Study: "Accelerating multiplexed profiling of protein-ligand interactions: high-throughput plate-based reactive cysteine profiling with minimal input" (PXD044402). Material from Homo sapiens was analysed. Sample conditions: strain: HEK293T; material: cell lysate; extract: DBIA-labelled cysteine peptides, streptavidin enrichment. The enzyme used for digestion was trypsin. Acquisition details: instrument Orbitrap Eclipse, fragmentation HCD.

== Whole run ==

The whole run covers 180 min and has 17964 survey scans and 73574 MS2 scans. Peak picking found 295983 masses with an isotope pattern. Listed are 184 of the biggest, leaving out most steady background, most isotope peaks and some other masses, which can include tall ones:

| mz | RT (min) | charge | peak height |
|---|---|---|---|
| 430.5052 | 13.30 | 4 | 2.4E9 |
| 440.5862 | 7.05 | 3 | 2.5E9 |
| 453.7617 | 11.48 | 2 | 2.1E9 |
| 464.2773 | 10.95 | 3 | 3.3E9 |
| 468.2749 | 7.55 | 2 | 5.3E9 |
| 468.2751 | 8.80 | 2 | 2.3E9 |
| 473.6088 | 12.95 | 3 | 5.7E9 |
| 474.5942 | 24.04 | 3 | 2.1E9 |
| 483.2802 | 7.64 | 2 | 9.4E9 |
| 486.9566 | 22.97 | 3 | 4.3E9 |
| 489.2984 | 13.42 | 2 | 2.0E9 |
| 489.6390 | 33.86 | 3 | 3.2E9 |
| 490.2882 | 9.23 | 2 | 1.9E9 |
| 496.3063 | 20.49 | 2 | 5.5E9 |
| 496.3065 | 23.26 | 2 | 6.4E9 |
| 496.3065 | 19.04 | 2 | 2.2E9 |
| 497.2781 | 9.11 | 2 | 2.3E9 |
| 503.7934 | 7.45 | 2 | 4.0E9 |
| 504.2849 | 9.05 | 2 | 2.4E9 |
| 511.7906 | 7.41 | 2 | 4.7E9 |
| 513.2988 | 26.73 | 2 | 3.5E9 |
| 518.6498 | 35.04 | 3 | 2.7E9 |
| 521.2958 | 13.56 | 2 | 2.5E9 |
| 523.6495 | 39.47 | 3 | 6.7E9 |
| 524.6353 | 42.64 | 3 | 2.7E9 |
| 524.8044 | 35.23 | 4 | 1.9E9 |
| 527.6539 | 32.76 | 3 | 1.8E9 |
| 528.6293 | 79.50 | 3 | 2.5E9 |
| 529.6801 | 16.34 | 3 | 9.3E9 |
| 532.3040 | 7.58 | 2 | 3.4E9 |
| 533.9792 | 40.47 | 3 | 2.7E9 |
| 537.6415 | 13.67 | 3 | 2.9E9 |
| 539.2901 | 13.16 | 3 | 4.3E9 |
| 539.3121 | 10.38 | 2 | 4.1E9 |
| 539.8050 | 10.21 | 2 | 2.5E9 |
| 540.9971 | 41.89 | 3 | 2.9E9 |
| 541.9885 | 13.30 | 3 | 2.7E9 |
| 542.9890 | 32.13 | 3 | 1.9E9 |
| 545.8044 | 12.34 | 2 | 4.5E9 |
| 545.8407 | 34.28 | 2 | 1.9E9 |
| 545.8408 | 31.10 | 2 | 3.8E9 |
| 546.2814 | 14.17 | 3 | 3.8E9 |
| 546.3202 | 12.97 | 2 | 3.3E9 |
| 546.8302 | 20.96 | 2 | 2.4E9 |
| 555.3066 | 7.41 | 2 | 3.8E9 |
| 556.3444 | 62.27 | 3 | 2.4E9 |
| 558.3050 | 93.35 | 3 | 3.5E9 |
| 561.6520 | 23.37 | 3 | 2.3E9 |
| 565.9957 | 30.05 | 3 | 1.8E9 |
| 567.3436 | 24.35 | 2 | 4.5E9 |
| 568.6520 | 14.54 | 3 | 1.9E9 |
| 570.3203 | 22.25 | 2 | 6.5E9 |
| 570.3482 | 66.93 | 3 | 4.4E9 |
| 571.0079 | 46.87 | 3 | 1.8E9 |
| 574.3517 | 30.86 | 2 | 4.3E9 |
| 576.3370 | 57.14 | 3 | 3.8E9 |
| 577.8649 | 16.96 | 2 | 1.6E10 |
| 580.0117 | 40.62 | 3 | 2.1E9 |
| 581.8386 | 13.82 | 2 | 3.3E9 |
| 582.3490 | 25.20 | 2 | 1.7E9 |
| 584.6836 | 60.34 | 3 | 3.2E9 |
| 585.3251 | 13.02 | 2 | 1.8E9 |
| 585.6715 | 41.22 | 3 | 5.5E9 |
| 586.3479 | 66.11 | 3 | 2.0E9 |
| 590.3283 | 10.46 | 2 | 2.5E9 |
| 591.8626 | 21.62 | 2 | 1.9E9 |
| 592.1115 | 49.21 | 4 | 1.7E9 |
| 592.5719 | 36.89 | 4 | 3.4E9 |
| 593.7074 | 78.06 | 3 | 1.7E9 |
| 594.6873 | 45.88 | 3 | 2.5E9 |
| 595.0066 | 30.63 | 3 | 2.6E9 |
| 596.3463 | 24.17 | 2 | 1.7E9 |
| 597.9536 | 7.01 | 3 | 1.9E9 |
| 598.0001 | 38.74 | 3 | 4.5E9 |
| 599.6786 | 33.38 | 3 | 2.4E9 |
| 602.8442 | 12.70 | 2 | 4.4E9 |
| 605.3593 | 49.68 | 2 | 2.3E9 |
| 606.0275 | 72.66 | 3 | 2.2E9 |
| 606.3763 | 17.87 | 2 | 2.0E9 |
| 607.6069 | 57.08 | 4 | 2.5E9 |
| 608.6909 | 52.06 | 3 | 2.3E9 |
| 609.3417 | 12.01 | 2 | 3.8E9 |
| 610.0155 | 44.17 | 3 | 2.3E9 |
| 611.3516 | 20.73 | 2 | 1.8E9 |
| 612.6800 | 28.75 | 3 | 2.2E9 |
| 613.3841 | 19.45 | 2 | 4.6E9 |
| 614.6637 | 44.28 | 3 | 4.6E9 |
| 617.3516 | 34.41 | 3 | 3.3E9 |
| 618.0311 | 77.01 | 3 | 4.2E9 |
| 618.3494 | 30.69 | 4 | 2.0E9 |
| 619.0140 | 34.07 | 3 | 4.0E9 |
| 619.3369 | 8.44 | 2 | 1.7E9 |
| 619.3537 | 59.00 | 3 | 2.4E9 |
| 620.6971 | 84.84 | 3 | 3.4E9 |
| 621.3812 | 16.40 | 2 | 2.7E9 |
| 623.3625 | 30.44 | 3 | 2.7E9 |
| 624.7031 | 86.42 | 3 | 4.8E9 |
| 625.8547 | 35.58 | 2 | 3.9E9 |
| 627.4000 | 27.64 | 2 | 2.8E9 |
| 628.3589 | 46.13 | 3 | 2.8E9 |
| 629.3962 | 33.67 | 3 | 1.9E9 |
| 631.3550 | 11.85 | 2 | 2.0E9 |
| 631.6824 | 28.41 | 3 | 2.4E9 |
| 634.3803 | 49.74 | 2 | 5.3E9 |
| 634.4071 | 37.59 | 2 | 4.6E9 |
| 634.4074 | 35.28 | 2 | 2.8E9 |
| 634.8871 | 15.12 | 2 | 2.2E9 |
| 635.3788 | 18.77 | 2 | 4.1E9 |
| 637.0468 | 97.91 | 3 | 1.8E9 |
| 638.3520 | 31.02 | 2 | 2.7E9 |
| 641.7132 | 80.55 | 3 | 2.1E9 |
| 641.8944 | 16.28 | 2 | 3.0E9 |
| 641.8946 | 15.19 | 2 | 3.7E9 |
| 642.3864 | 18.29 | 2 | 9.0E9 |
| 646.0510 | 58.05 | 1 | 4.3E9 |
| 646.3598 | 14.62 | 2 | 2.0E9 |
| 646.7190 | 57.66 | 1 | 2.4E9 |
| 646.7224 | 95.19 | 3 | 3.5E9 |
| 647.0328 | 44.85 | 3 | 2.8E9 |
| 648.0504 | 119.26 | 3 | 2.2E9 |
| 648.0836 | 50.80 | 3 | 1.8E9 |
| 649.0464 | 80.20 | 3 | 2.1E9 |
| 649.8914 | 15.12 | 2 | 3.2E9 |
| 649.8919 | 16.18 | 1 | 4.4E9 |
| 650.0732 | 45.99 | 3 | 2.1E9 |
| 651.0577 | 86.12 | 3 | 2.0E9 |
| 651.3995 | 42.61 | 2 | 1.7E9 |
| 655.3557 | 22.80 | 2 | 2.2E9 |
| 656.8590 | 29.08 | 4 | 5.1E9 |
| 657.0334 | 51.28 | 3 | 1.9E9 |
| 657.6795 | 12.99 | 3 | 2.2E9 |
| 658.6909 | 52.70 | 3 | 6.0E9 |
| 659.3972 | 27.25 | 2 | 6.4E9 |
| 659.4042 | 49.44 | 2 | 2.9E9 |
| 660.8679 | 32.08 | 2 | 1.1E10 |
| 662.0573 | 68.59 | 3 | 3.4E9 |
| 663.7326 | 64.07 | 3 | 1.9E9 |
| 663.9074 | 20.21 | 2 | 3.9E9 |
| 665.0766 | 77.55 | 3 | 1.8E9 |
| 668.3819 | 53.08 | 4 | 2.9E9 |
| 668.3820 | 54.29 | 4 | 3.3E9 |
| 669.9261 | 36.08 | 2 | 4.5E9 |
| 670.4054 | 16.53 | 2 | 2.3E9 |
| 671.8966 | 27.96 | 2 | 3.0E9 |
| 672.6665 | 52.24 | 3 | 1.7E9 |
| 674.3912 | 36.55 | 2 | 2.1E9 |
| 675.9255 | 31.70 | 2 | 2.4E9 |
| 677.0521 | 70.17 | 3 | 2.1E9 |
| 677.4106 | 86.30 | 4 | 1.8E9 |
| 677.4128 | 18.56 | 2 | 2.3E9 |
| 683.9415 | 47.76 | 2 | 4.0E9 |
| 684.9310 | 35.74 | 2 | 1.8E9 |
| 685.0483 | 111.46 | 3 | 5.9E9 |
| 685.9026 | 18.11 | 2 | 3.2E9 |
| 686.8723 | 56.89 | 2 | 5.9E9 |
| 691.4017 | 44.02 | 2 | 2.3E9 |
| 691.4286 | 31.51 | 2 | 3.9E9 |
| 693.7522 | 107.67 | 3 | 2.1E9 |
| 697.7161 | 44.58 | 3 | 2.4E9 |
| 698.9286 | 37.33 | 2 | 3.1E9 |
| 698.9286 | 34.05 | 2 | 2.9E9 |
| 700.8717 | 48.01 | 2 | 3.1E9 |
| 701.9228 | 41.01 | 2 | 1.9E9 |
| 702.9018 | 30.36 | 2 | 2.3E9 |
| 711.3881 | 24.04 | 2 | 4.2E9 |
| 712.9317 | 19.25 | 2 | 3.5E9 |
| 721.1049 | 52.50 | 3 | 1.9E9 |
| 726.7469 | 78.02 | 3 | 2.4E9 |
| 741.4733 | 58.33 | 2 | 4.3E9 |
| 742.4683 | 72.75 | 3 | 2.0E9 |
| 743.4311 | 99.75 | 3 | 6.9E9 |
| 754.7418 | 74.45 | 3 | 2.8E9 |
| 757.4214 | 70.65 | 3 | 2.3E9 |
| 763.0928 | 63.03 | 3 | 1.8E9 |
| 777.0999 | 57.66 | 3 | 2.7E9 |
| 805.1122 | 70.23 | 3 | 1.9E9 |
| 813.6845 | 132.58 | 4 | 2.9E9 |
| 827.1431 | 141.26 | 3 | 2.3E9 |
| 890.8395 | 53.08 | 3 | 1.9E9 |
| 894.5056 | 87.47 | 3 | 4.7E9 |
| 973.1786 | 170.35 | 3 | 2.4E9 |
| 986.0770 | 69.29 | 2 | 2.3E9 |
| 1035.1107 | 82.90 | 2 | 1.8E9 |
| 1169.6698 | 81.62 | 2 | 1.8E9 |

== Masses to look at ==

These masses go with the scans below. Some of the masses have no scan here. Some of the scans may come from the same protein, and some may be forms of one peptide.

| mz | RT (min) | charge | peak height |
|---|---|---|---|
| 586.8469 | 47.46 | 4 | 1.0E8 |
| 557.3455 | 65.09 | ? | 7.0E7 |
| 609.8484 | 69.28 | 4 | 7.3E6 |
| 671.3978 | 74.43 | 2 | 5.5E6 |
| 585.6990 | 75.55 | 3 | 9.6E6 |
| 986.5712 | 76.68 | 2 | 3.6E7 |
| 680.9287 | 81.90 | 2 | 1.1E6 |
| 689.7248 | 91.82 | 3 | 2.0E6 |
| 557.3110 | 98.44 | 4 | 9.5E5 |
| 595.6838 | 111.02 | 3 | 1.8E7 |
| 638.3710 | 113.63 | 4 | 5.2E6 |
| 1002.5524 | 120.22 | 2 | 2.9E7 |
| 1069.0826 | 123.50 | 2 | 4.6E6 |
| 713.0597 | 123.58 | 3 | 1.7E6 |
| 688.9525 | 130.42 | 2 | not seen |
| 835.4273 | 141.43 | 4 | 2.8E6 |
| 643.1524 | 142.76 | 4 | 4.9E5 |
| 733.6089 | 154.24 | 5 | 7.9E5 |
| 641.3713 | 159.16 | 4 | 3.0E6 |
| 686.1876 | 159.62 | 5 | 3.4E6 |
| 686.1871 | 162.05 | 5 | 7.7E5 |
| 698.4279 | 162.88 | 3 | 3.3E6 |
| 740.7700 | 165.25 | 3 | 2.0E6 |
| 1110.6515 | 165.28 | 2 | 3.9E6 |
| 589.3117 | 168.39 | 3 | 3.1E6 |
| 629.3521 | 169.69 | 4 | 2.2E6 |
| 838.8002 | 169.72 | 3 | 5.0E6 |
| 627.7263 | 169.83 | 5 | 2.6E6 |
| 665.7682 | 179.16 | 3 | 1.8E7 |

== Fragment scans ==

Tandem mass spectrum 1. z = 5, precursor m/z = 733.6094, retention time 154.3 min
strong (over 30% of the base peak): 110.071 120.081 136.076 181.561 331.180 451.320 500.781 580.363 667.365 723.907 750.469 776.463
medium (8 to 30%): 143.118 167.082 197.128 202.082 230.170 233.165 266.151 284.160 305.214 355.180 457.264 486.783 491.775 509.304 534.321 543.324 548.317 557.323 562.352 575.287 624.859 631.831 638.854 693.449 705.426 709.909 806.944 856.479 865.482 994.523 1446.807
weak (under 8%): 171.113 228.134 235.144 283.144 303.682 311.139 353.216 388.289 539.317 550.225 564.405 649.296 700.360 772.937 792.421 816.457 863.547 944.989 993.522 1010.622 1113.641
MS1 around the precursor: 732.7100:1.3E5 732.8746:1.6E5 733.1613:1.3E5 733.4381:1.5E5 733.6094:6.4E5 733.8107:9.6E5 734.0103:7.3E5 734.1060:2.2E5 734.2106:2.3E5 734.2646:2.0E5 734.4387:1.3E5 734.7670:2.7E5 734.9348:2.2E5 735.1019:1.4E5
Annotation:
y1: 451.320
y2: 580.363
y3: 693.449
y4: 750.469
y5: 863.547
y6: 1010.622
b2: 509.304
b4: 705.426
b5: 776.463
b6^2: 457.264
b7^2: 500.781
b8: 1113.641
b8^2: 557.323
b9^2: 638.854
b10^2: 667.365
b11: 1446.807
b11^2: 723.907
b14^2: 865.482
y2-18: 562.352
b7-18^2: 491.775
b8-18^2: 548.317
b13-18^2: 806.944
b14-18^2: 856.479
int(VA-28): 143.118
int(VA): 171.113
int(PV): 197.128
int(NS): 202.082
int(IN): 228.134
int(PSV-18): 266.151
int(YF-28): 283.144
int(PSV): 284.160
int(YF): 311.139
Imm-H: 110.071
Imm-F: 120.081
Imm-Y: 136.076
cleaved tag: 305.214
Possible peptides: {"(+304.21)-GFPVAHSIYGIPSVINSANYVYFLGLEK(+304.21)": "very strong"}

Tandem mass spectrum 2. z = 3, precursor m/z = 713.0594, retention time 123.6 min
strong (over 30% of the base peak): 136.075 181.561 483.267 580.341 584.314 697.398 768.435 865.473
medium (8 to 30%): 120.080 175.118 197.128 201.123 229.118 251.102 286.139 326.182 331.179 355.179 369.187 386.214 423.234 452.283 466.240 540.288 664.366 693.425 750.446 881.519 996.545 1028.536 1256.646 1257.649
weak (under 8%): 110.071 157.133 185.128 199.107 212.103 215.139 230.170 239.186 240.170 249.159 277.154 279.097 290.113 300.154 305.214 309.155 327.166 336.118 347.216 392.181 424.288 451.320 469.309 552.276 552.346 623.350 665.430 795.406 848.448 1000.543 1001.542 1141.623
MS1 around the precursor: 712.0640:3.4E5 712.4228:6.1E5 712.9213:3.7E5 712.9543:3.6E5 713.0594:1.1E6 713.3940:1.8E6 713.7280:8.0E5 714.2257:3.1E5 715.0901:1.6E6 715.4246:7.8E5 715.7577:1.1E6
Annotation:
y1: 175.118
y3: 386.214
y4: 483.267
y5: 584.314
y6: 697.398
y7: 768.435
y8: 881.519
y9: 996.545
b1: 452.283
b2: 580.341
b3: 693.425
b4: 750.446
b5: 865.473
b6: 1028.536
b7: 1141.623
b8: 1256.646
y3-17: 369.187
y4-17: 466.240
b5-17: 848.448
a1: 424.288
a2: 552.346
a3: 665.430
a6: 1000.543
int(IA-28): 157.133
int(IA): 185.128
int(IT-18): 197.128
int(TP): 199.107
int(LD-28): 201.123
int(PN): 212.103
int(IT): 215.139
int(LD): 229.118
int(YL-28): 249.159
int(DY-28): 251.102
int(YL): 277.154
int(DY): 279.097
int(IGD): 286.139
int(DIA): 300.154
int(PPN): 309.155
int(GDY): 336.118
int(DYL): 392.181
Imm-F: 120.080
Imm-Y: 136.075
cleaved tag: 305.214
a6 iso1: 1001.542
b8 iso1: 1257.649
Possible peptides: {"(+304.21)-FQIGDYLDIAITPPNR": "very strong"}

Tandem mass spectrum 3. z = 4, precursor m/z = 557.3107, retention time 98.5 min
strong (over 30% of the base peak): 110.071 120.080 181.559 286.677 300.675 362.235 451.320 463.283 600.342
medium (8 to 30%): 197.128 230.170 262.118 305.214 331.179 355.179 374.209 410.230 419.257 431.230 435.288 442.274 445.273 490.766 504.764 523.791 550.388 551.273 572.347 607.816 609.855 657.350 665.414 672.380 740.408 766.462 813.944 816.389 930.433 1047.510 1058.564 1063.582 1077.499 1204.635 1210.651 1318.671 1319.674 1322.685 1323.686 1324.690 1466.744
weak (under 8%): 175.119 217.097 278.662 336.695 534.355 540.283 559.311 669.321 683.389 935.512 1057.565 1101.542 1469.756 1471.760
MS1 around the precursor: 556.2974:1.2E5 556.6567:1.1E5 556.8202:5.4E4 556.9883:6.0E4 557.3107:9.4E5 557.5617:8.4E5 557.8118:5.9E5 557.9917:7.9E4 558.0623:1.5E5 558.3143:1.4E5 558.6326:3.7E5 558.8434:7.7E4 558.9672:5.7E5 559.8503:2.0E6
Annotation: none made
Possible peptides: unidentified

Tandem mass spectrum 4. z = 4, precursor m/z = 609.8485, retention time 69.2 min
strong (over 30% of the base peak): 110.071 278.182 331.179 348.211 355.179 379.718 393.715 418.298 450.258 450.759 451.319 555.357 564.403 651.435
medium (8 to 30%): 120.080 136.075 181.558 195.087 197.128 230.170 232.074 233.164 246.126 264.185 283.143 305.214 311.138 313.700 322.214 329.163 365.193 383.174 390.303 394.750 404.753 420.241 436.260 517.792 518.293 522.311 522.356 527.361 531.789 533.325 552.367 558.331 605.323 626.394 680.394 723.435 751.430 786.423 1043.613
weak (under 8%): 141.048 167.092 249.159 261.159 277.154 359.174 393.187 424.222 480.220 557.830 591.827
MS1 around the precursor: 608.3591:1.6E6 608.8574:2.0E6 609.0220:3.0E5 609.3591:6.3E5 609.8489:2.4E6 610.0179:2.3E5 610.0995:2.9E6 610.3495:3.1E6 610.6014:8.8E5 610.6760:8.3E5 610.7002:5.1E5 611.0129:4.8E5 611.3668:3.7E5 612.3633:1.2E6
Annotation:
y1: 451.319
y2: 564.403
y3: 651.435
y4^2: 394.750
y7: 1043.613
y7^2: 522.311
y8^2: 557.830
b1: 418.298
b2: 555.357
b2^2: 278.182
b3: 626.394
b3^2: 313.700
b4: 786.423
b4^2: 393.715
b5^2: 450.258
b6^2: 531.789
b7^2: 605.323
a1: 390.303
a2: 527.361
int(GH-28): 167.092
int(GH): 195.087
int(AC(+57.02)): 232.074
int(FI-28): 233.164
int(LY-28): 249.159
int(FI): 261.159
int(LY): 277.154
int(YF-28): 283.143
int(YF): 311.138
int(PTGH): 393.187
int(LYF): 424.222
int(PTGHS): 480.220
Imm-H: 110.071
Imm-F: 120.080
Imm-Y: 136.075
cleaved tag: 305.214
y8^2 iso1: 558.331
Possible peptides: {"(+304.21)-IHAC(+57.02)LYFIAPTGHSLK(+304.21)": "very strong"}

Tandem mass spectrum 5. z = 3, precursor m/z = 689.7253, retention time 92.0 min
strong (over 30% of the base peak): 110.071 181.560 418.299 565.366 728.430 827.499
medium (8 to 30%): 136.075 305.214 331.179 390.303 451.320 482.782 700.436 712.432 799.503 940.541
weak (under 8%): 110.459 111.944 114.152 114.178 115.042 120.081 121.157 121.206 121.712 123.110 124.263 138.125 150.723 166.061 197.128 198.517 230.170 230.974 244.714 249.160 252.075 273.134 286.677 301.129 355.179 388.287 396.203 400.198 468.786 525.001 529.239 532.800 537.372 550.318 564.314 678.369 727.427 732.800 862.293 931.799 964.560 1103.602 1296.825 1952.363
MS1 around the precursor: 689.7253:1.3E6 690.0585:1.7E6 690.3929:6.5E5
Annotation:
y1: 451.320
y3: 712.432
y5: 940.541
y6: 1103.602
b1: 418.299
b2: 565.366
b3: 728.430
b4: 827.499
b5: 964.560
b5^2: 482.782
b6^2: 564.314
b8^2: 678.369
a1: 390.303
a2: 537.372
a3: 700.436
a4: 799.503
int(HY-28): 273.134
int(HY): 301.129
int(YVH): 400.198
int(HYID): 529.239
Imm-H: 110.071
Imm-F: 120.081
Imm-Y: 136.075
cleaved tag: 305.214
Possible peptides: {"(+304.21)-LFYVHYIDFNK(+304.21)": "very strong"}

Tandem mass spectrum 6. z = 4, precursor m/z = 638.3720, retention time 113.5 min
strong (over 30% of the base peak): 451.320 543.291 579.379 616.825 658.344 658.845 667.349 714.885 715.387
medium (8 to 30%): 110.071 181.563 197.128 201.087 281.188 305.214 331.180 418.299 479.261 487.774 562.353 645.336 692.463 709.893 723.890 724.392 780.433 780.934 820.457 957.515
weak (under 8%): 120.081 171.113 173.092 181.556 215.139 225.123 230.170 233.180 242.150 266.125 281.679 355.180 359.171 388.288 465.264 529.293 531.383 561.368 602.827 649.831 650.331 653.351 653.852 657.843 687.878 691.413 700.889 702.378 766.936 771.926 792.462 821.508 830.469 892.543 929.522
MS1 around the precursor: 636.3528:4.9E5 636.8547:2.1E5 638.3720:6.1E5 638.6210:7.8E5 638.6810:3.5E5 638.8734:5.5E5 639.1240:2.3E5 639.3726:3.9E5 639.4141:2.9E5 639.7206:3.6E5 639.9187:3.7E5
Annotation:
y1: 451.320
y2: 579.379
y3: 692.463
y4: 821.508
y5: 892.543
b1: 418.299
b2: 531.383
b3: 691.413
b4: 820.457
b5: 957.515
b5^2: 479.261
b6^2: 543.291
b7^2: 616.825
b8^2: 667.349
b9^2: 723.890
b10^2: 780.433
y2-18: 561.368
y2-17: 562.353
y2-17^2: 281.679
b8-18^2: 658.344
b9-18^2: 714.885
b10-17^2: 771.926
a4: 792.462
a5: 929.522
int(VA): 171.113
int(AE-28): 173.092
int(TI-18): 197.128
int(AE): 201.087
int(TI): 215.139
int(LQ): 242.150
int(HQ): 266.125
Imm-H: 110.071
Imm-F: 120.081
cleaved tag: 305.214
b8-18^2 iso1: 658.845
b9-18^2 iso1: 715.387
b9^2 iso1: 724.392
b10^2 iso1: 780.934
Possible peptides: {"(+304.21)-LLC(+57.02)EHQFTIIVAELQK(+304.21)": "very strong"}

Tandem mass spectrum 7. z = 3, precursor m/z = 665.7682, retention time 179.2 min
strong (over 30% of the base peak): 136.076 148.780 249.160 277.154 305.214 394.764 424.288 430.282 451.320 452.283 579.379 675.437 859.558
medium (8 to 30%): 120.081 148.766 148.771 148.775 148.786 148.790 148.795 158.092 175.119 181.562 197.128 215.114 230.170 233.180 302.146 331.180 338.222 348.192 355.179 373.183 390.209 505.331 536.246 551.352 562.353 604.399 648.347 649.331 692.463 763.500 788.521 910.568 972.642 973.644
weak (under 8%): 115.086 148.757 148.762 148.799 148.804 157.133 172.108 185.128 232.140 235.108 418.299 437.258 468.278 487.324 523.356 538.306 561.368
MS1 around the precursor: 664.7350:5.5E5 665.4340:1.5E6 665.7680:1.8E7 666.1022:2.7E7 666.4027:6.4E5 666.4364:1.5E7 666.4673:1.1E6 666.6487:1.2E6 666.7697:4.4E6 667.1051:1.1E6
Annotation:
y1: 451.320
y2: 579.379
y3: 692.463
y4: 763.500
y5: 910.568
b2: 505.331
b3: 604.399
b4: 675.437
b5: 788.521
b6: 859.558
b7: 972.642
y2-18: 561.368
y2-17: 562.353
y3-17^2: 338.222
b2-18: 487.324
Imm-F: 120.081
cleaved tag: 305.214
Possible peptides: {"(+304.21)-SLVALALIFAIQK(+304.21)": "very strong"}

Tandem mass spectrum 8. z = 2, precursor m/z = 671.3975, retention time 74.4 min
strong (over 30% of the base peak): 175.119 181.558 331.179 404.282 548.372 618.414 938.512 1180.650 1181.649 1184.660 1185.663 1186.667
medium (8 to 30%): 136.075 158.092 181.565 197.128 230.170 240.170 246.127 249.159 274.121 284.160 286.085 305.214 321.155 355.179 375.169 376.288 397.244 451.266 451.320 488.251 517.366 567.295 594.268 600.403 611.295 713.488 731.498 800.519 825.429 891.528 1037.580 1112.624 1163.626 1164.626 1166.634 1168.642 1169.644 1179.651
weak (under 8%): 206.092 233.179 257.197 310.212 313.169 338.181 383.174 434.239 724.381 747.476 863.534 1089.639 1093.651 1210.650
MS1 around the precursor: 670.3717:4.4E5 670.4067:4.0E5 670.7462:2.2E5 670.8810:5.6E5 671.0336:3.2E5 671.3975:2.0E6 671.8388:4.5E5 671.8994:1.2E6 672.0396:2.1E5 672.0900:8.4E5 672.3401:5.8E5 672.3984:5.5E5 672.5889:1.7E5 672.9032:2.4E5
Annotation:
y1: 175.119
y2: 338.181
y3: 451.266
y4: 611.295
y5: 724.381
y6: 825.429
y7: 938.512
b1: 404.282
b2: 517.366
b3: 618.414
b4: 731.498
b5: 891.528
y1-17: 158.092
y2-17: 321.155
y3-17: 434.239
y4-17: 594.268
b3-18: 600.403
b4-18: 713.488
a1: 376.288
a5: 863.534
int(TLC(+57.02)): 375.169
int(ITLC(+57.02)): 488.251
Imm-Y: 136.075
cleaved tag: 305.214
Possible peptides: {"(+304.21)-VITLC(+57.02)LYR": "very strong"}

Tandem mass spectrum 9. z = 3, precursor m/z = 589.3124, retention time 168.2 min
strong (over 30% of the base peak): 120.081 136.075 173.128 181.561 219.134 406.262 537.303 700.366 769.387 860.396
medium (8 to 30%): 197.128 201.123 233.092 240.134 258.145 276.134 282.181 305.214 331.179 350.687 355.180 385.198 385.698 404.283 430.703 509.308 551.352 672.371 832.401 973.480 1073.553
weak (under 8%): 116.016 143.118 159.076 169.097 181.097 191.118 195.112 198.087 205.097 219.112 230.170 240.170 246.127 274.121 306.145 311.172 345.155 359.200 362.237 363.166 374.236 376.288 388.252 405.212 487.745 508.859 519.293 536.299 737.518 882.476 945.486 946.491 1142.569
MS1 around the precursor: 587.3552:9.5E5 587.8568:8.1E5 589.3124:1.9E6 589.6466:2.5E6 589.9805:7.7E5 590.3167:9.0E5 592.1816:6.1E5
Annotation:
y2: 219.134
b1: 406.262
b2: 537.303
b3: 700.366
b4: 860.396
b5: 973.480
y2-18: 201.123
b2-18: 519.293
a2: 509.308
a3: 672.371
a4: 832.401
a5: 945.486
int(SA): 159.076
int(AF-28): 191.118
int(FG): 205.097
int(AF): 219.112
int(VSA-18): 240.134
int(C(+57.02)I-28): 246.127
int(VSA): 258.145
int(C(+57.02)I): 274.121
int(AFG): 276.134
int(SAF): 306.145
int(SAFG): 363.166
int(VSAF): 405.212
Imm-F: 120.081
Imm-Y: 136.075
cleaved tag: 305.214
a5 iso1: 946.491
Possible peptides: {"(+304.21)-TMYC(+57.02)IVSAFGLSI": "very strong"}

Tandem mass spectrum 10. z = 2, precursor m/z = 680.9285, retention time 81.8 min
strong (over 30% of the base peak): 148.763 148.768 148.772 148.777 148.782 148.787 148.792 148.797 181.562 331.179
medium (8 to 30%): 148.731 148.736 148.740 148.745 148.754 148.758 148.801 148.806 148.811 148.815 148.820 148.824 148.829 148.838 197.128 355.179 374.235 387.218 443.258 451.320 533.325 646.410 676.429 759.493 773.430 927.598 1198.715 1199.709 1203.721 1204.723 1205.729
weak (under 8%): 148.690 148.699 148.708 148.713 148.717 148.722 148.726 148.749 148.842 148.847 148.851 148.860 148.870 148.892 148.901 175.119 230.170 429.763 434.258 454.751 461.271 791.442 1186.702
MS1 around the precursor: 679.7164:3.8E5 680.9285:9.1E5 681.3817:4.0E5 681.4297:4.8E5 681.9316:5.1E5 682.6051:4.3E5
Annotation:
y1: 175.119
y9: 927.598
b1: 434.258
b2: 533.325
b3: 646.410
b4: 759.493
Possible peptides: {"(+304.21)-EVLLVALGSR": "strong"}

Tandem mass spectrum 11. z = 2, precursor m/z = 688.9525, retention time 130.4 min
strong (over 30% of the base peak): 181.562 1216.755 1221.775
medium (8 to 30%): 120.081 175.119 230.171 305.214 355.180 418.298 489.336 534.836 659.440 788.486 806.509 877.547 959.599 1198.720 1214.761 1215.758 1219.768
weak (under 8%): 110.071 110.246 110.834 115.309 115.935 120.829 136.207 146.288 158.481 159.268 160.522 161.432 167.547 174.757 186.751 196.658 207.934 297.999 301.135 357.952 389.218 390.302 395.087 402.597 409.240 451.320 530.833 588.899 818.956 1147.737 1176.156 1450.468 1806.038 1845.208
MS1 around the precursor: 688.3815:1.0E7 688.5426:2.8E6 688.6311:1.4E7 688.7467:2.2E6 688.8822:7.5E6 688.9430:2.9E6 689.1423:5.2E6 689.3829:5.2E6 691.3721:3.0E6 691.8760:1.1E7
Annotation:
y1: 175.119
y9: 959.599
b1: 418.298
b2: 489.336
b4: 659.440
b5: 806.509
b6: 877.547
a1: 390.302
int(AIGF): 389.218
Imm-F: 120.081
cleaved tag: 305.214
Possible peptides: {"(+304.21)-LAIGFAVLLR": "very strong"}

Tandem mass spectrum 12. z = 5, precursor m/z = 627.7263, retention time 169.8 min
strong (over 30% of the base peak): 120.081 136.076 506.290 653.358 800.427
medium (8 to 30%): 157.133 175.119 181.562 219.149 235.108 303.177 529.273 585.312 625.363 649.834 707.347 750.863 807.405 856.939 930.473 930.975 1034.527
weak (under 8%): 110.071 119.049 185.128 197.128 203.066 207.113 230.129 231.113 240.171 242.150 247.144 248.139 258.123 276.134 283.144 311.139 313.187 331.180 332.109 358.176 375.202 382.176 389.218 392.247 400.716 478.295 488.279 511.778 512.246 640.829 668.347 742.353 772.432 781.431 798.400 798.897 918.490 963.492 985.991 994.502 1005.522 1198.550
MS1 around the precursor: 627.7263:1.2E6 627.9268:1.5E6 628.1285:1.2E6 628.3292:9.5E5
Annotation:
y1: 175.119
y2: 303.177
y4: 529.273
y8^2: 511.778
y9^2: 585.312
y10^2: 649.834
y11^2: 707.347
y12^2: 750.863
y13^2: 807.405
y14^2: 856.939
y15^2: 930.473
y16^2: 994.502
b1: 392.247
b2: 506.290
b3: 653.358
b4: 800.427
b5: 963.492
b6: 1034.527
y4-17: 512.246
y5-17: 668.347
y6-17: 781.431
y7-17: 918.490
y8-17: 1005.522
y10-18^2: 640.829
y12-17^2: 742.353
y13-18^2: 798.400
y13-17^2: 798.897
y16-17^2: 985.991
b2-18: 488.279
a2: 478.295
a3: 625.363
a4: 772.432
int(AI-28): 157.133
int(AI): 185.128
int(SD): 203.066
int(YA-28): 207.113
int(FV-28): 219.149
int(YA): 235.108
int(IQ): 242.150
int(FV): 247.144
int(QF-28): 248.139
int(QF): 276.134
int(FY-28): 283.144
int(FY): 311.139
int(AIQ): 313.187
int(SDE): 332.109
int(QFV): 375.202
int(FYA): 382.176
int(IQF): 389.218
Imm-H: 110.071
Imm-F: 120.081
Imm-Y: 136.076
y15^2 iso1: 930.975
Possible peptides: {"(+304.21)-SNFFYAIQFVLSDEFSHLRPEQR": "very strong"}

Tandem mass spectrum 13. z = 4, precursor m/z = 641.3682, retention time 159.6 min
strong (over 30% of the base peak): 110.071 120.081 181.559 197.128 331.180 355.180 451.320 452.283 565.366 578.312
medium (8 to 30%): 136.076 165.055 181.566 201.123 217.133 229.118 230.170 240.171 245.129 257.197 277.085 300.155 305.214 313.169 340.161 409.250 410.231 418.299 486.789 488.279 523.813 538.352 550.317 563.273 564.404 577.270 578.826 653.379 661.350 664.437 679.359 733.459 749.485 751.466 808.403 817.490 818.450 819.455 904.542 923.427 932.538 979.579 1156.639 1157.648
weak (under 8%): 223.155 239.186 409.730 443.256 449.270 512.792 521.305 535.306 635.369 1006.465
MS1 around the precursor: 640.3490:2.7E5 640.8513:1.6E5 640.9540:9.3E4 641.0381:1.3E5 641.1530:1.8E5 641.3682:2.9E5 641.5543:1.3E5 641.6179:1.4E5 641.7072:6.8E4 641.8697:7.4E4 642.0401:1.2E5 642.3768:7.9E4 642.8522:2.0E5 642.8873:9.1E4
Annotation:
y1: 451.320
y2: 538.352
y3: 653.379
b1: 452.283
b2: 565.366
b3: 664.437
b4: 751.466
b6: 979.579
y3-18: 635.369
b4-18: 733.459
Imm-F: 120.081
cleaved tag: 305.214
Possible peptides: {"(+304.21)-FIVSIDLM(+15.99)ELSLNLDSK(+304.21) at M+1": "very strong"}

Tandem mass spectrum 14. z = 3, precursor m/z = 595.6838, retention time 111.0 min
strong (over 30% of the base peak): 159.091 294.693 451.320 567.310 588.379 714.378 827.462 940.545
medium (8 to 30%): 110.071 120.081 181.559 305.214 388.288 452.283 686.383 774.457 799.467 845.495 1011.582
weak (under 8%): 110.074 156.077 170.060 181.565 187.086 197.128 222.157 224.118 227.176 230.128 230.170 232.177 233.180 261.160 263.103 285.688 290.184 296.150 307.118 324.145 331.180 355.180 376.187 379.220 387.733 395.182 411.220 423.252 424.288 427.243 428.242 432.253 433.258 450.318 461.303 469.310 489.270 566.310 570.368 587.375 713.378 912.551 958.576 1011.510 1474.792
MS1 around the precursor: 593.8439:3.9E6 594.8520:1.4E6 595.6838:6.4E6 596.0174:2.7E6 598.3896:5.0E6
Annotation:
y1: 451.320
y2: 588.379
y2^2: 294.693
y3: 774.457
y3^2: 387.733
y4: 845.495
y4^2: 423.252
y5: 958.576
b1: 452.283
b2: 567.310
b3: 714.378
b4: 827.462
b5: 940.545
b6: 1011.582
y2-18: 570.368
y3-17^2: 379.220
a1: 424.288
a3: 686.383
a4: 799.467
a5: 912.551
int(LL): 227.176
int(FL): 261.160
int(DF): 263.103
int(WH-28): 296.150
int(WH): 324.145
int(DFL): 376.187
int(AWH): 395.182
int(DFLL): 489.270
Imm-H: 110.071
Imm-F: 120.081
Imm-W: 159.091
cleaved tag: 305.214
Possible peptides: {"(+304.21)-FDFLLAWHK(+304.21)": "very strong"}

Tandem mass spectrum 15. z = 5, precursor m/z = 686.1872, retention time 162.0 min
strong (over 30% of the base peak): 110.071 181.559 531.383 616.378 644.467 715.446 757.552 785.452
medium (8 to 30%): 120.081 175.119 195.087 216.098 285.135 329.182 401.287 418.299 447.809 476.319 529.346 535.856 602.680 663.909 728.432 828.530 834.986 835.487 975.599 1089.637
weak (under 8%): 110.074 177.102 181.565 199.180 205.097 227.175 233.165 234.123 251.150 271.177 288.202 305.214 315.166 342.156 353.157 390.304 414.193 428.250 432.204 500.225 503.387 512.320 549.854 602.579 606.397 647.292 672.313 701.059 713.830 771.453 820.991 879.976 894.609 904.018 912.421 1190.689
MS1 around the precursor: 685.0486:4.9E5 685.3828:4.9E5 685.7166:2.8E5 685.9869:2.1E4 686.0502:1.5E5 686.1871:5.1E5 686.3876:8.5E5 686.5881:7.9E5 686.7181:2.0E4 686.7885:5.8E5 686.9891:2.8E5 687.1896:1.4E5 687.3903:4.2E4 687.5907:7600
Annotation:
y1: 175.119
y2: 288.202
y3: 401.287
y4: 529.346
y5: 616.378
y6: 715.446
y7: 828.530
y8: 975.599
y9: 1089.637
y10: 1190.689
y14^2: 879.976
b1: 418.299
b2: 531.383
b3: 644.467
b4: 757.552
b5: 894.609
b5^2: 447.809
b6^2: 476.319
b7^2: 549.854
b8^2: 606.397
b9^2: 663.909
b10^2: 728.432
b11^2: 785.452
b12^2: 834.986
b13^3: 602.680
y2-17: 271.177
y4-17: 512.320
a1: 390.304
a2: 503.387
int(GF-28): 177.102
int(HG): 195.087
int(LI-28): 199.180
int(GF): 205.097
int(TN): 216.098
int(LI): 227.175
int(LH): 251.150
int(HF): 285.135
int(VSQ): 315.166
int(SQL): 329.182
int(HGF): 342.156
int(HTN): 353.157
int(LVSQ): 428.250
int(HFF): 432.204
int(FHTN): 500.225
Imm-H: 110.071
Imm-F: 120.081
cleaved tag: 305.214
b12^2 iso1: 835.487
Possible peptides: {"(+304.21)-LLILHGFLDENVHFFHTNFLVSQLIR": "very strong"}

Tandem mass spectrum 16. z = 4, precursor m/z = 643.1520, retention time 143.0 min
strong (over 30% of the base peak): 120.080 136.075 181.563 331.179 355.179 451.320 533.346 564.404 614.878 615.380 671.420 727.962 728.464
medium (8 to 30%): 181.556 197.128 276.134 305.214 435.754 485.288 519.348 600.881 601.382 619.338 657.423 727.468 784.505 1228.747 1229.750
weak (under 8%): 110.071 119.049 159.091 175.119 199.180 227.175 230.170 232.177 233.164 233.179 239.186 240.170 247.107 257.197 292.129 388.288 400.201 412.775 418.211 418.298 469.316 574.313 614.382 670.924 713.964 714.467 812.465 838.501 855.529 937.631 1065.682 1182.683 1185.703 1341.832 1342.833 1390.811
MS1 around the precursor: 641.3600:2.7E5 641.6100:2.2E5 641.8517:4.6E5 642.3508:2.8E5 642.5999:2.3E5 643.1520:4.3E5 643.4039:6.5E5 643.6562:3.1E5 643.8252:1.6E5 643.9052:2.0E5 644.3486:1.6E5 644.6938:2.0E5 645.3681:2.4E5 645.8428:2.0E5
Annotation:
y1: 451.320
y2: 564.404
y3: 727.468
y4: 855.529
b4^2: 412.775
b5: 937.631
b5^2: 469.316
b6: 1065.682
b6^2: 533.346
b7: 1228.747
b7^2: 614.878
b8: 1341.832
b8^2: 671.420
b9^2: 727.962
b10^2: 784.505
y4-17: 838.501
int(IL-28): 199.180
int(IL): 227.175
int(FQ): 276.134
int(QY): 292.129
Imm-H: 110.071
Imm-F: 120.080
Imm-Y: 136.075
cleaved tag: 305.214
b7^2 iso1: 615.380
b9^2 iso1: 728.464
b7 iso1: 1229.750
b8 iso1: 1342.833
Possible peptides: {"(+304.21)-RHILLQYLILFQYLK(+304.21)": "very strong"}

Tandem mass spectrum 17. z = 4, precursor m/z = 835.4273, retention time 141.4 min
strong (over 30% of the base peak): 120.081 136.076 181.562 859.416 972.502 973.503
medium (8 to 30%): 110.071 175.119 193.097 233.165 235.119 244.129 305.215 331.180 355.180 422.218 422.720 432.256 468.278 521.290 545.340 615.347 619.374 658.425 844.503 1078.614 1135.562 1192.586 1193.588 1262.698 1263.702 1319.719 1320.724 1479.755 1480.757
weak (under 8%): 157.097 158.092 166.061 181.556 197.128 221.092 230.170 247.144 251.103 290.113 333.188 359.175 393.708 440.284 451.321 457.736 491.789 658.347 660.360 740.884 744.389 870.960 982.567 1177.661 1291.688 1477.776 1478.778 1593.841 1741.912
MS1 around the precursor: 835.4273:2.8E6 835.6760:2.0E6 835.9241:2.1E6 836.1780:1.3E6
Annotation:
y1: 175.119
y3: 333.188
y4: 432.256
y5: 545.340
y6: 658.425
y7: 844.503
y9: 1078.614
y11: 1262.698
y12: 1319.719
y12^2: 660.360
y13: 1479.755
b1: 468.278
b2: 615.347
b3: 744.389
b4: 859.416
b5: 972.502
b6: 1135.562
b7: 1192.586
y1-17: 158.092
a1: 440.284
int(GV): 157.097
int(YG-28): 193.097
int(YG): 221.092
int(PH): 235.119
int(SGV): 244.129
int(VF): 247.144
int(YS): 251.103
Imm-H: 110.071
Imm-F: 120.081
Imm-Y: 136.076
cleaved tag: 305.215
b5 iso1: 973.503
b7 iso1: 1193.588
y11 iso1: 1263.702
y12 iso1: 1320.724
y13 iso1: 1480.757
Possible peptides: {"(+304.21)-YFEDIYGYSGVFIC(+57.02)GPSPHWLLVTGR at M+1": "very strong"}

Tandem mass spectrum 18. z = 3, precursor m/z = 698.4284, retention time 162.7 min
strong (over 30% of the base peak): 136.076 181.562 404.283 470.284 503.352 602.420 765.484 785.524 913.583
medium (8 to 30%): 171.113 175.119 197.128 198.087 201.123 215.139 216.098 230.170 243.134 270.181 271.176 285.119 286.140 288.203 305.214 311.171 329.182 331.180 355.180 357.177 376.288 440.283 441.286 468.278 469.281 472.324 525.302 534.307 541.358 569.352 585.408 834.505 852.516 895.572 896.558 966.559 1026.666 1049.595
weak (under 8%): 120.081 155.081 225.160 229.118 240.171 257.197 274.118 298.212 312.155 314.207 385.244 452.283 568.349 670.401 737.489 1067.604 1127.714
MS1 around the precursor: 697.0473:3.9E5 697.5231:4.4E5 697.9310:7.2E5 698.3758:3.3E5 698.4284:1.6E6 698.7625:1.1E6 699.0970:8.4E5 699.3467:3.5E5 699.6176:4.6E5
Annotation:
y1: 175.119
y2: 288.203
y4: 472.324
y5: 585.408
y7: 785.524
y8: 913.583
y9: 1026.666
y10: 1127.714
b1: 404.283
b2: 503.352
b3: 602.420
b4: 765.484
b5: 852.516
b6: 966.559
b7: 1067.604
y2-17: 271.176
y8-18: 895.572
y8-17: 896.558
b5-18: 834.505
b7-18: 1049.595
a1: 376.288
a4: 737.489
int(TI-18): 197.128
int(NT-18): 198.087
int(SI): 201.123
int(TI): 215.139
int(NT): 216.098
int(IIA): 298.212
int(NTI-18): 311.171
int(SII): 314.207
int(NTI): 329.182
int(SIIA): 385.244
Imm-Y: 136.076
cleaved tag: 305.214
Possible peptides: {"(+304.21)-VVVYSNTIQSIIAIIR": "very strong"}

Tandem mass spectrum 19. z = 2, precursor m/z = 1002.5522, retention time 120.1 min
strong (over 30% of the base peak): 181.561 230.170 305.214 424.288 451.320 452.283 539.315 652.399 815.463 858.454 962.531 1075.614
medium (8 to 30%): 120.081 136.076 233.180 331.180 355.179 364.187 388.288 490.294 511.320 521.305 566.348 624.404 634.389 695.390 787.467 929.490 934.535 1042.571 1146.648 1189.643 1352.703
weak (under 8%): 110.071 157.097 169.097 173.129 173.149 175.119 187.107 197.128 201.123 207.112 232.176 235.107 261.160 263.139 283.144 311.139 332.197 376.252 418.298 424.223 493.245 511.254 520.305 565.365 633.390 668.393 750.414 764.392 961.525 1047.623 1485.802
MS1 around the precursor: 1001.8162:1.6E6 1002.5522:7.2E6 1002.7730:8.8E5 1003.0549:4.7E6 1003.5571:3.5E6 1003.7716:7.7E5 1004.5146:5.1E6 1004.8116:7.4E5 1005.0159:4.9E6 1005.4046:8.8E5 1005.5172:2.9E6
Annotation:
y1: 451.320
y2: 566.348
y3: 695.390
y4: 858.454
y5: 929.490
y6: 1042.571
y7: 1189.643
y8: 1352.703
b1: 452.283
b2: 539.315
b3: 652.399
b4: 815.463
b5: 962.531
b6: 1075.614
b7: 1146.648
b2-18: 521.305
b3-18: 634.389
a1: 424.288
a2: 511.320
a3: 624.404
a4: 787.467
a5: 934.535
a6: 1047.623
int(SL-28): 173.129
int(SL): 201.123
int(AY-28): 207.112
int(AY): 235.107
int(FL): 261.160
int(YF-28): 283.144
int(YF): 311.139
int(FLA): 332.197
int(SLY): 364.187
int(LYF): 424.223
int(SLYF): 511.254
Imm-F: 120.081
Imm-Y: 136.076
cleaved tag: 305.214
Possible peptides: {"(+304.21)-FSLYFLAYEDK(+304.21)": "very strong"}

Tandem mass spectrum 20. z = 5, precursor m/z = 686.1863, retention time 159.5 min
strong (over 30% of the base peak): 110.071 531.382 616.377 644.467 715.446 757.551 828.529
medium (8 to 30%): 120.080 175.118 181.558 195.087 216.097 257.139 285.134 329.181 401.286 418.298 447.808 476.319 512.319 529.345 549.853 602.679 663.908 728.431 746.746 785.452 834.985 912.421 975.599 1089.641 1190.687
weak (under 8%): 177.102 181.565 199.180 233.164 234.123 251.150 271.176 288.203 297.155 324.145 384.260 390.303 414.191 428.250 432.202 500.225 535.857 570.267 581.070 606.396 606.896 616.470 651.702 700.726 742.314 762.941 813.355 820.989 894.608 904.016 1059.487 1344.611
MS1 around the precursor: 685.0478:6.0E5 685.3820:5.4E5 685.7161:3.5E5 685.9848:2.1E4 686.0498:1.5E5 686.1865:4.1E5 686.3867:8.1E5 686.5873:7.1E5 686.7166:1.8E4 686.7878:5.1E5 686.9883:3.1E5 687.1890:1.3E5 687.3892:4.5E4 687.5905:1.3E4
The same precursor as scan 15, but 2 min earlier. Recurring here: that scan's y3, y4, y5, y6, y7, y8, y9 and y10.
Annotation:
y1: 175.118
y2: 288.203
y3: 401.286
y4: 529.345
y5: 616.377
y6: 715.446
y7: 828.529
y8: 975.599
y9: 1089.641
y10: 1190.687
b1: 418.298
b2: 531.382
b3: 644.467
b4: 757.551
b5: 894.608
b5^2: 447.808
b6^2: 476.319
b7^2: 549.853
b8^2: 606.396
b9^2: 663.908
b10^2: 728.431
b11^2: 785.452
b12^2: 834.985
b13^3: 602.679
b14^3: 651.702
b15^3: 700.726
y2-17: 271.176
y3-17: 384.260
y4-17: 512.319
a1: 390.303
a3: 616.470
int(HG): 195.087
int(TN): 216.097
int(LH): 251.150
int(HF-28): 257.139
int(HF): 285.134
int(SQL): 329.181
int(LVSQ): 428.250
int(HFF): 432.202
int(FHTN): 500.225
Imm-H: 110.071
Imm-F: 120.080
b8^2 iso1: 606.896
Possible peptides: {"(+304.21)-LLILHGFLDENVHFFHTNFLVSQLIR": "very strong"}

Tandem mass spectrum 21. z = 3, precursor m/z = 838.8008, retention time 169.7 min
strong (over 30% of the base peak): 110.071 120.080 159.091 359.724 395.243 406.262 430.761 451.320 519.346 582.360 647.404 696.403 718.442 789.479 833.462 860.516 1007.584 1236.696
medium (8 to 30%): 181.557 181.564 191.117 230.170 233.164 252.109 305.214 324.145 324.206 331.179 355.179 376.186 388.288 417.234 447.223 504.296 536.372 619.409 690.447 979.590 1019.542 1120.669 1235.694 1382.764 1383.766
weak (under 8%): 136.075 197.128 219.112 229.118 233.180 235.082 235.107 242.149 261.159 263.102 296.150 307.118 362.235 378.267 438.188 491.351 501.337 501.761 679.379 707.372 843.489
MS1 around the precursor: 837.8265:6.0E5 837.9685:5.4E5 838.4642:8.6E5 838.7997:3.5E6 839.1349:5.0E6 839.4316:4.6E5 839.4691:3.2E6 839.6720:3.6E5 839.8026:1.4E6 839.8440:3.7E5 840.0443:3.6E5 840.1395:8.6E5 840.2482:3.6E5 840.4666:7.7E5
Annotation:
y1: 451.320
y2: 582.360
y3: 696.403
y4: 833.462
y4^2: 417.234
y5: 1019.542
b1: 406.262
b2: 519.346
b3: 647.404
b4: 718.442
b5: 789.479
b6: 860.516
b7: 1007.584
b8: 1120.669
b9: 1235.694
b10: 1382.764
y3-17: 679.379
y5-17^2: 501.761
b2-18: 501.337
b6-17: 843.489
a1: 378.267
a2: 491.351
a3: 619.409
a4: 690.447
a7: 979.590
int(AF-28): 191.117
int(AF): 219.112
int(LD): 229.118
int(FL-28): 233.164
int(DF-28): 235.107
int(LQ): 242.149
int(HN): 252.109
int(FL): 261.159
int(DF): 263.102
int(WH-28): 296.150
int(WH): 324.145
int(FLD): 376.186
int(WHN): 438.188
int(AFLD): 447.223
Imm-H: 110.071
Imm-F: 120.080
Imm-W: 159.091
cleaved tag: 305.214
b9 iso1: 1236.696
b10 iso1: 1383.766
Possible peptides: {"(+304.21)-TLQAAAFLDFLWHNMK(+304.21)": "very strong"}

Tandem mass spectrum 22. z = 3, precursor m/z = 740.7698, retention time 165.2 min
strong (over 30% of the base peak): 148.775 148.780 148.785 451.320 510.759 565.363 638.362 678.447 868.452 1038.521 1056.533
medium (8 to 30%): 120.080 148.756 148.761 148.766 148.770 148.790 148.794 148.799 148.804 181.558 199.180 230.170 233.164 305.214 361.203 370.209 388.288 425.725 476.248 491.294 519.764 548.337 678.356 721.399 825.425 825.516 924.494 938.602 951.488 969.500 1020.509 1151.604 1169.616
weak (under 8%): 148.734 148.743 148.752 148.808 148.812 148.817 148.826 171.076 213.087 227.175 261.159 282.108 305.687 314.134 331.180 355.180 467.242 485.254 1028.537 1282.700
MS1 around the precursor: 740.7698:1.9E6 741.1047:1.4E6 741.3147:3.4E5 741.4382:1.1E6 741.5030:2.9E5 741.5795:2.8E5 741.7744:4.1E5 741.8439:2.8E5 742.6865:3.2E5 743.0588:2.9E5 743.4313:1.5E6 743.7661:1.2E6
Annotation:
y1: 451.320
y2: 565.363
y3: 678.447
y4: 825.516
y5: 938.602
b1: 491.294
b2: 638.362
b4: 868.452
b5: 969.500
b6: 1056.533
b7: 1169.616
b8: 1282.700
y2-17: 548.337
b3-18: 721.399
b5-18: 951.488
b6-18: 1038.521
b7-18: 1151.604
a6: 1028.537
int(II-28): 199.180
int(II): 227.175
int(LF-28): 233.164
int(LF): 261.159
Imm-F: 120.080
cleaved tag: 305.214
Possible peptides: {"(+304.21)-WFTETSIILFLNK(+304.21)": "very strong"}

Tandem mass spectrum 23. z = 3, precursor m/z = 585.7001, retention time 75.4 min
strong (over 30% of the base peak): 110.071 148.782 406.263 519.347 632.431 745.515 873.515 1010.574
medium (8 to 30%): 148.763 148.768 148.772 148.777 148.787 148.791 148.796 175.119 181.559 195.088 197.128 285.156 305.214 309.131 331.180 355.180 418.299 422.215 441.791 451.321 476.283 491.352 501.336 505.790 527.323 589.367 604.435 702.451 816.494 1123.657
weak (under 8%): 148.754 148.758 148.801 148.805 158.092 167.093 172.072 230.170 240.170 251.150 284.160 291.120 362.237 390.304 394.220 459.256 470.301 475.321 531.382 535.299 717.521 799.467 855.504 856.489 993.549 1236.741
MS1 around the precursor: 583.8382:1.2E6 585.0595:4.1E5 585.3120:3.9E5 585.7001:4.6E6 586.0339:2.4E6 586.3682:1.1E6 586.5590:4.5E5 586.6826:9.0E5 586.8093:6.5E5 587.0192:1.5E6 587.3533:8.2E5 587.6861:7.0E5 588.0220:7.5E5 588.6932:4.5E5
Annotation:
y1: 175.119
y4: 476.283
y5: 589.367
y6: 702.451
y7: 816.494
y8: 873.515
y9: 1010.574
y9^2: 505.790
y10: 1123.657
y11: 1236.741
b1: 406.263
b2: 519.347
b3: 632.431
b4: 745.515
b5^2: 441.791
b6^2: 470.301
b7^2: 527.323
y1-17: 158.092
y4-17: 459.256
y7-17: 799.467
y8-18: 855.504
y8-17: 856.489
y9-17: 993.549
b2-18: 501.336
a2: 491.352
a3: 604.435
a4: 717.521
int(HG-28): 167.093
int(GN): 172.072
int(HG): 195.088
int(LH): 251.150
int(GNI): 285.156
int(HGN): 309.131
int(LHGN): 422.215
Imm-H: 110.071
cleaved tag: 305.214
Possible peptides: {"(+304.21)-TLLLHGNIITSLR": "very strong"}

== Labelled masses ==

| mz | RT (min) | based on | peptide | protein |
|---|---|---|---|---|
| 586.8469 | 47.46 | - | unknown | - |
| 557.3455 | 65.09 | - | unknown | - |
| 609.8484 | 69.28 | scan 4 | (+304.21)-IHAC(+57.02)LYFIAPTGHSLK(+304.21) | SEPTIN11 |
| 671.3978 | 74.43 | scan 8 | (+304.21)-VITLC(+57.02)LYR | CPSF1 |
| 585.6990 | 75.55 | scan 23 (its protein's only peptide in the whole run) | (+304.21)-TLLLHGNIITSLR | CEP97 (rests on one peptide) |
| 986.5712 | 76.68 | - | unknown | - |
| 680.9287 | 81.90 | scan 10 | (+304.21)-EVLLVALGSR | CPSF1 |
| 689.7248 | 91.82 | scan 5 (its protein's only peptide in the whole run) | (+304.21)-LFYVHYIDFNK(+304.21) | KAT5 (rests on one peptide) |
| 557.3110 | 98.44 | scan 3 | unknown | - |
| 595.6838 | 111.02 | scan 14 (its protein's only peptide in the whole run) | (+304.21)-FDFLLAWHK(+304.21) | RPP40 (rests on one peptide) |
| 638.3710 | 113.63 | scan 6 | (+304.21)-LLC(+57.02)EHQFTIIVAELQK(+304.21) | NUP155 |
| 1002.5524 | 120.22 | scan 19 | (+304.21)-FSLYFLAYEDK(+304.21) | GLO1 |
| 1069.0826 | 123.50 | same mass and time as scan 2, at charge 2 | (+304.21)-FQIGDYLDIAITPPNR | SAP18 |
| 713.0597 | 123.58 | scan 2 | (+304.21)-FQIGDYLDIAITPPNR | SAP18 |
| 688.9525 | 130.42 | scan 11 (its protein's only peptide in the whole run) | (+304.21)-LAIGFAVLLR | USP19 (rests on one peptide) |
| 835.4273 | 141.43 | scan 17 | (+304.21)-YFEDIYGYSGVFIC(+57.02)GPSPHWLLVTGR at M+1 | CPSF1 |
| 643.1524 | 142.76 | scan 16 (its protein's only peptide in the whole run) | (+304.21)-RHILLQYLILFQYLK(+304.21) | THOC1 (rests on one peptide) |
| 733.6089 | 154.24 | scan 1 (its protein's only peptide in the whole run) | (+304.21)-GFPVAHSIYGIPSVINSANYVYFLGLEK(+304.21) | GGPS1 (rests on one peptide) |
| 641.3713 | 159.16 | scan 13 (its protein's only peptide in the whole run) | (+304.21)-FIVSIDLM(+15.99)ELSLNLDSK(+304.21) at M+1 | RPP40 (rests on one peptide) |
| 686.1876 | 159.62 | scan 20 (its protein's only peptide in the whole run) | (+304.21)-LLILHGFLDENVHFFHTNFLVSQLIR | DPP9 (rests on one peptide) |
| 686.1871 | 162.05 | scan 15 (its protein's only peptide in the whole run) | (+304.21)-LLILHGFLDENVHFFHTNFLVSQLIR | DPP9 (rests on one peptide) |
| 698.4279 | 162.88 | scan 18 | (+304.21)-VVVYSNTIQSIIAIIR | GNAI3 |
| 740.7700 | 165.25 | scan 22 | (+304.21)-WFTETSIILFLNK(+304.21) | GNAI3 |
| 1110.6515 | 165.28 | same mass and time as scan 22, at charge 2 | (+304.21)-WFTETSIILFLNK(+304.21) | GNAI3 |
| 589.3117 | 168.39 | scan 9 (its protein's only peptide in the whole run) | (+304.21)-TMYC(+57.02)IVSAFGLSI | DYNLT1 (rests on one peptide) |
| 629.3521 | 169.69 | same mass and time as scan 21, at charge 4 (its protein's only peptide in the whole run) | (+304.21)-TLQAAAFLDFLWHNMK(+304.21) | TBL3 (rests on one peptide) |
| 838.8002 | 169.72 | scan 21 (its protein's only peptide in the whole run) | (+304.21)-TLQAAAFLDFLWHNMK(+304.21) | TBL3 (rests on one peptide) |
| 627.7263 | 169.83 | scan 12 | (+304.21)-SNFFYAIQFVLSDEFSHLRPEQR | SMC3 |
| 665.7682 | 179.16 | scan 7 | (+304.21)-SLVALALIFAIQK(+304.21) | SMC3 |

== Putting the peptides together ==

- Scans 7 and 12: 2 peptides of Structural maintenance of chromosomes protein 3 (SMC3, Q9UQE7). These scans cover residues 39-61 and 1121-1133 of its 1217 residues.
- Scans 8, 10 and 17: 3 peptides of Cleavage and polyadenylation specificity factor subunit 1 (CPSF1, Q10570). These scans cover residues 695-702, 848-857 and 933-958 of its 1443 residues.
- Scans 13 and 14: 2 peptides of Ribonuclease P protein subunit p40 (RPP40, O75818). These scans cover residues 144-160 and 177-185 of its 363 residues.
- Scans 18 and 22: 2 peptides of Guanine nucleotide-binding protein G(i) subunit alpha-3 (GNAI3, P08754). These scans cover residues 71-86 and 258-270 of its 354 residues.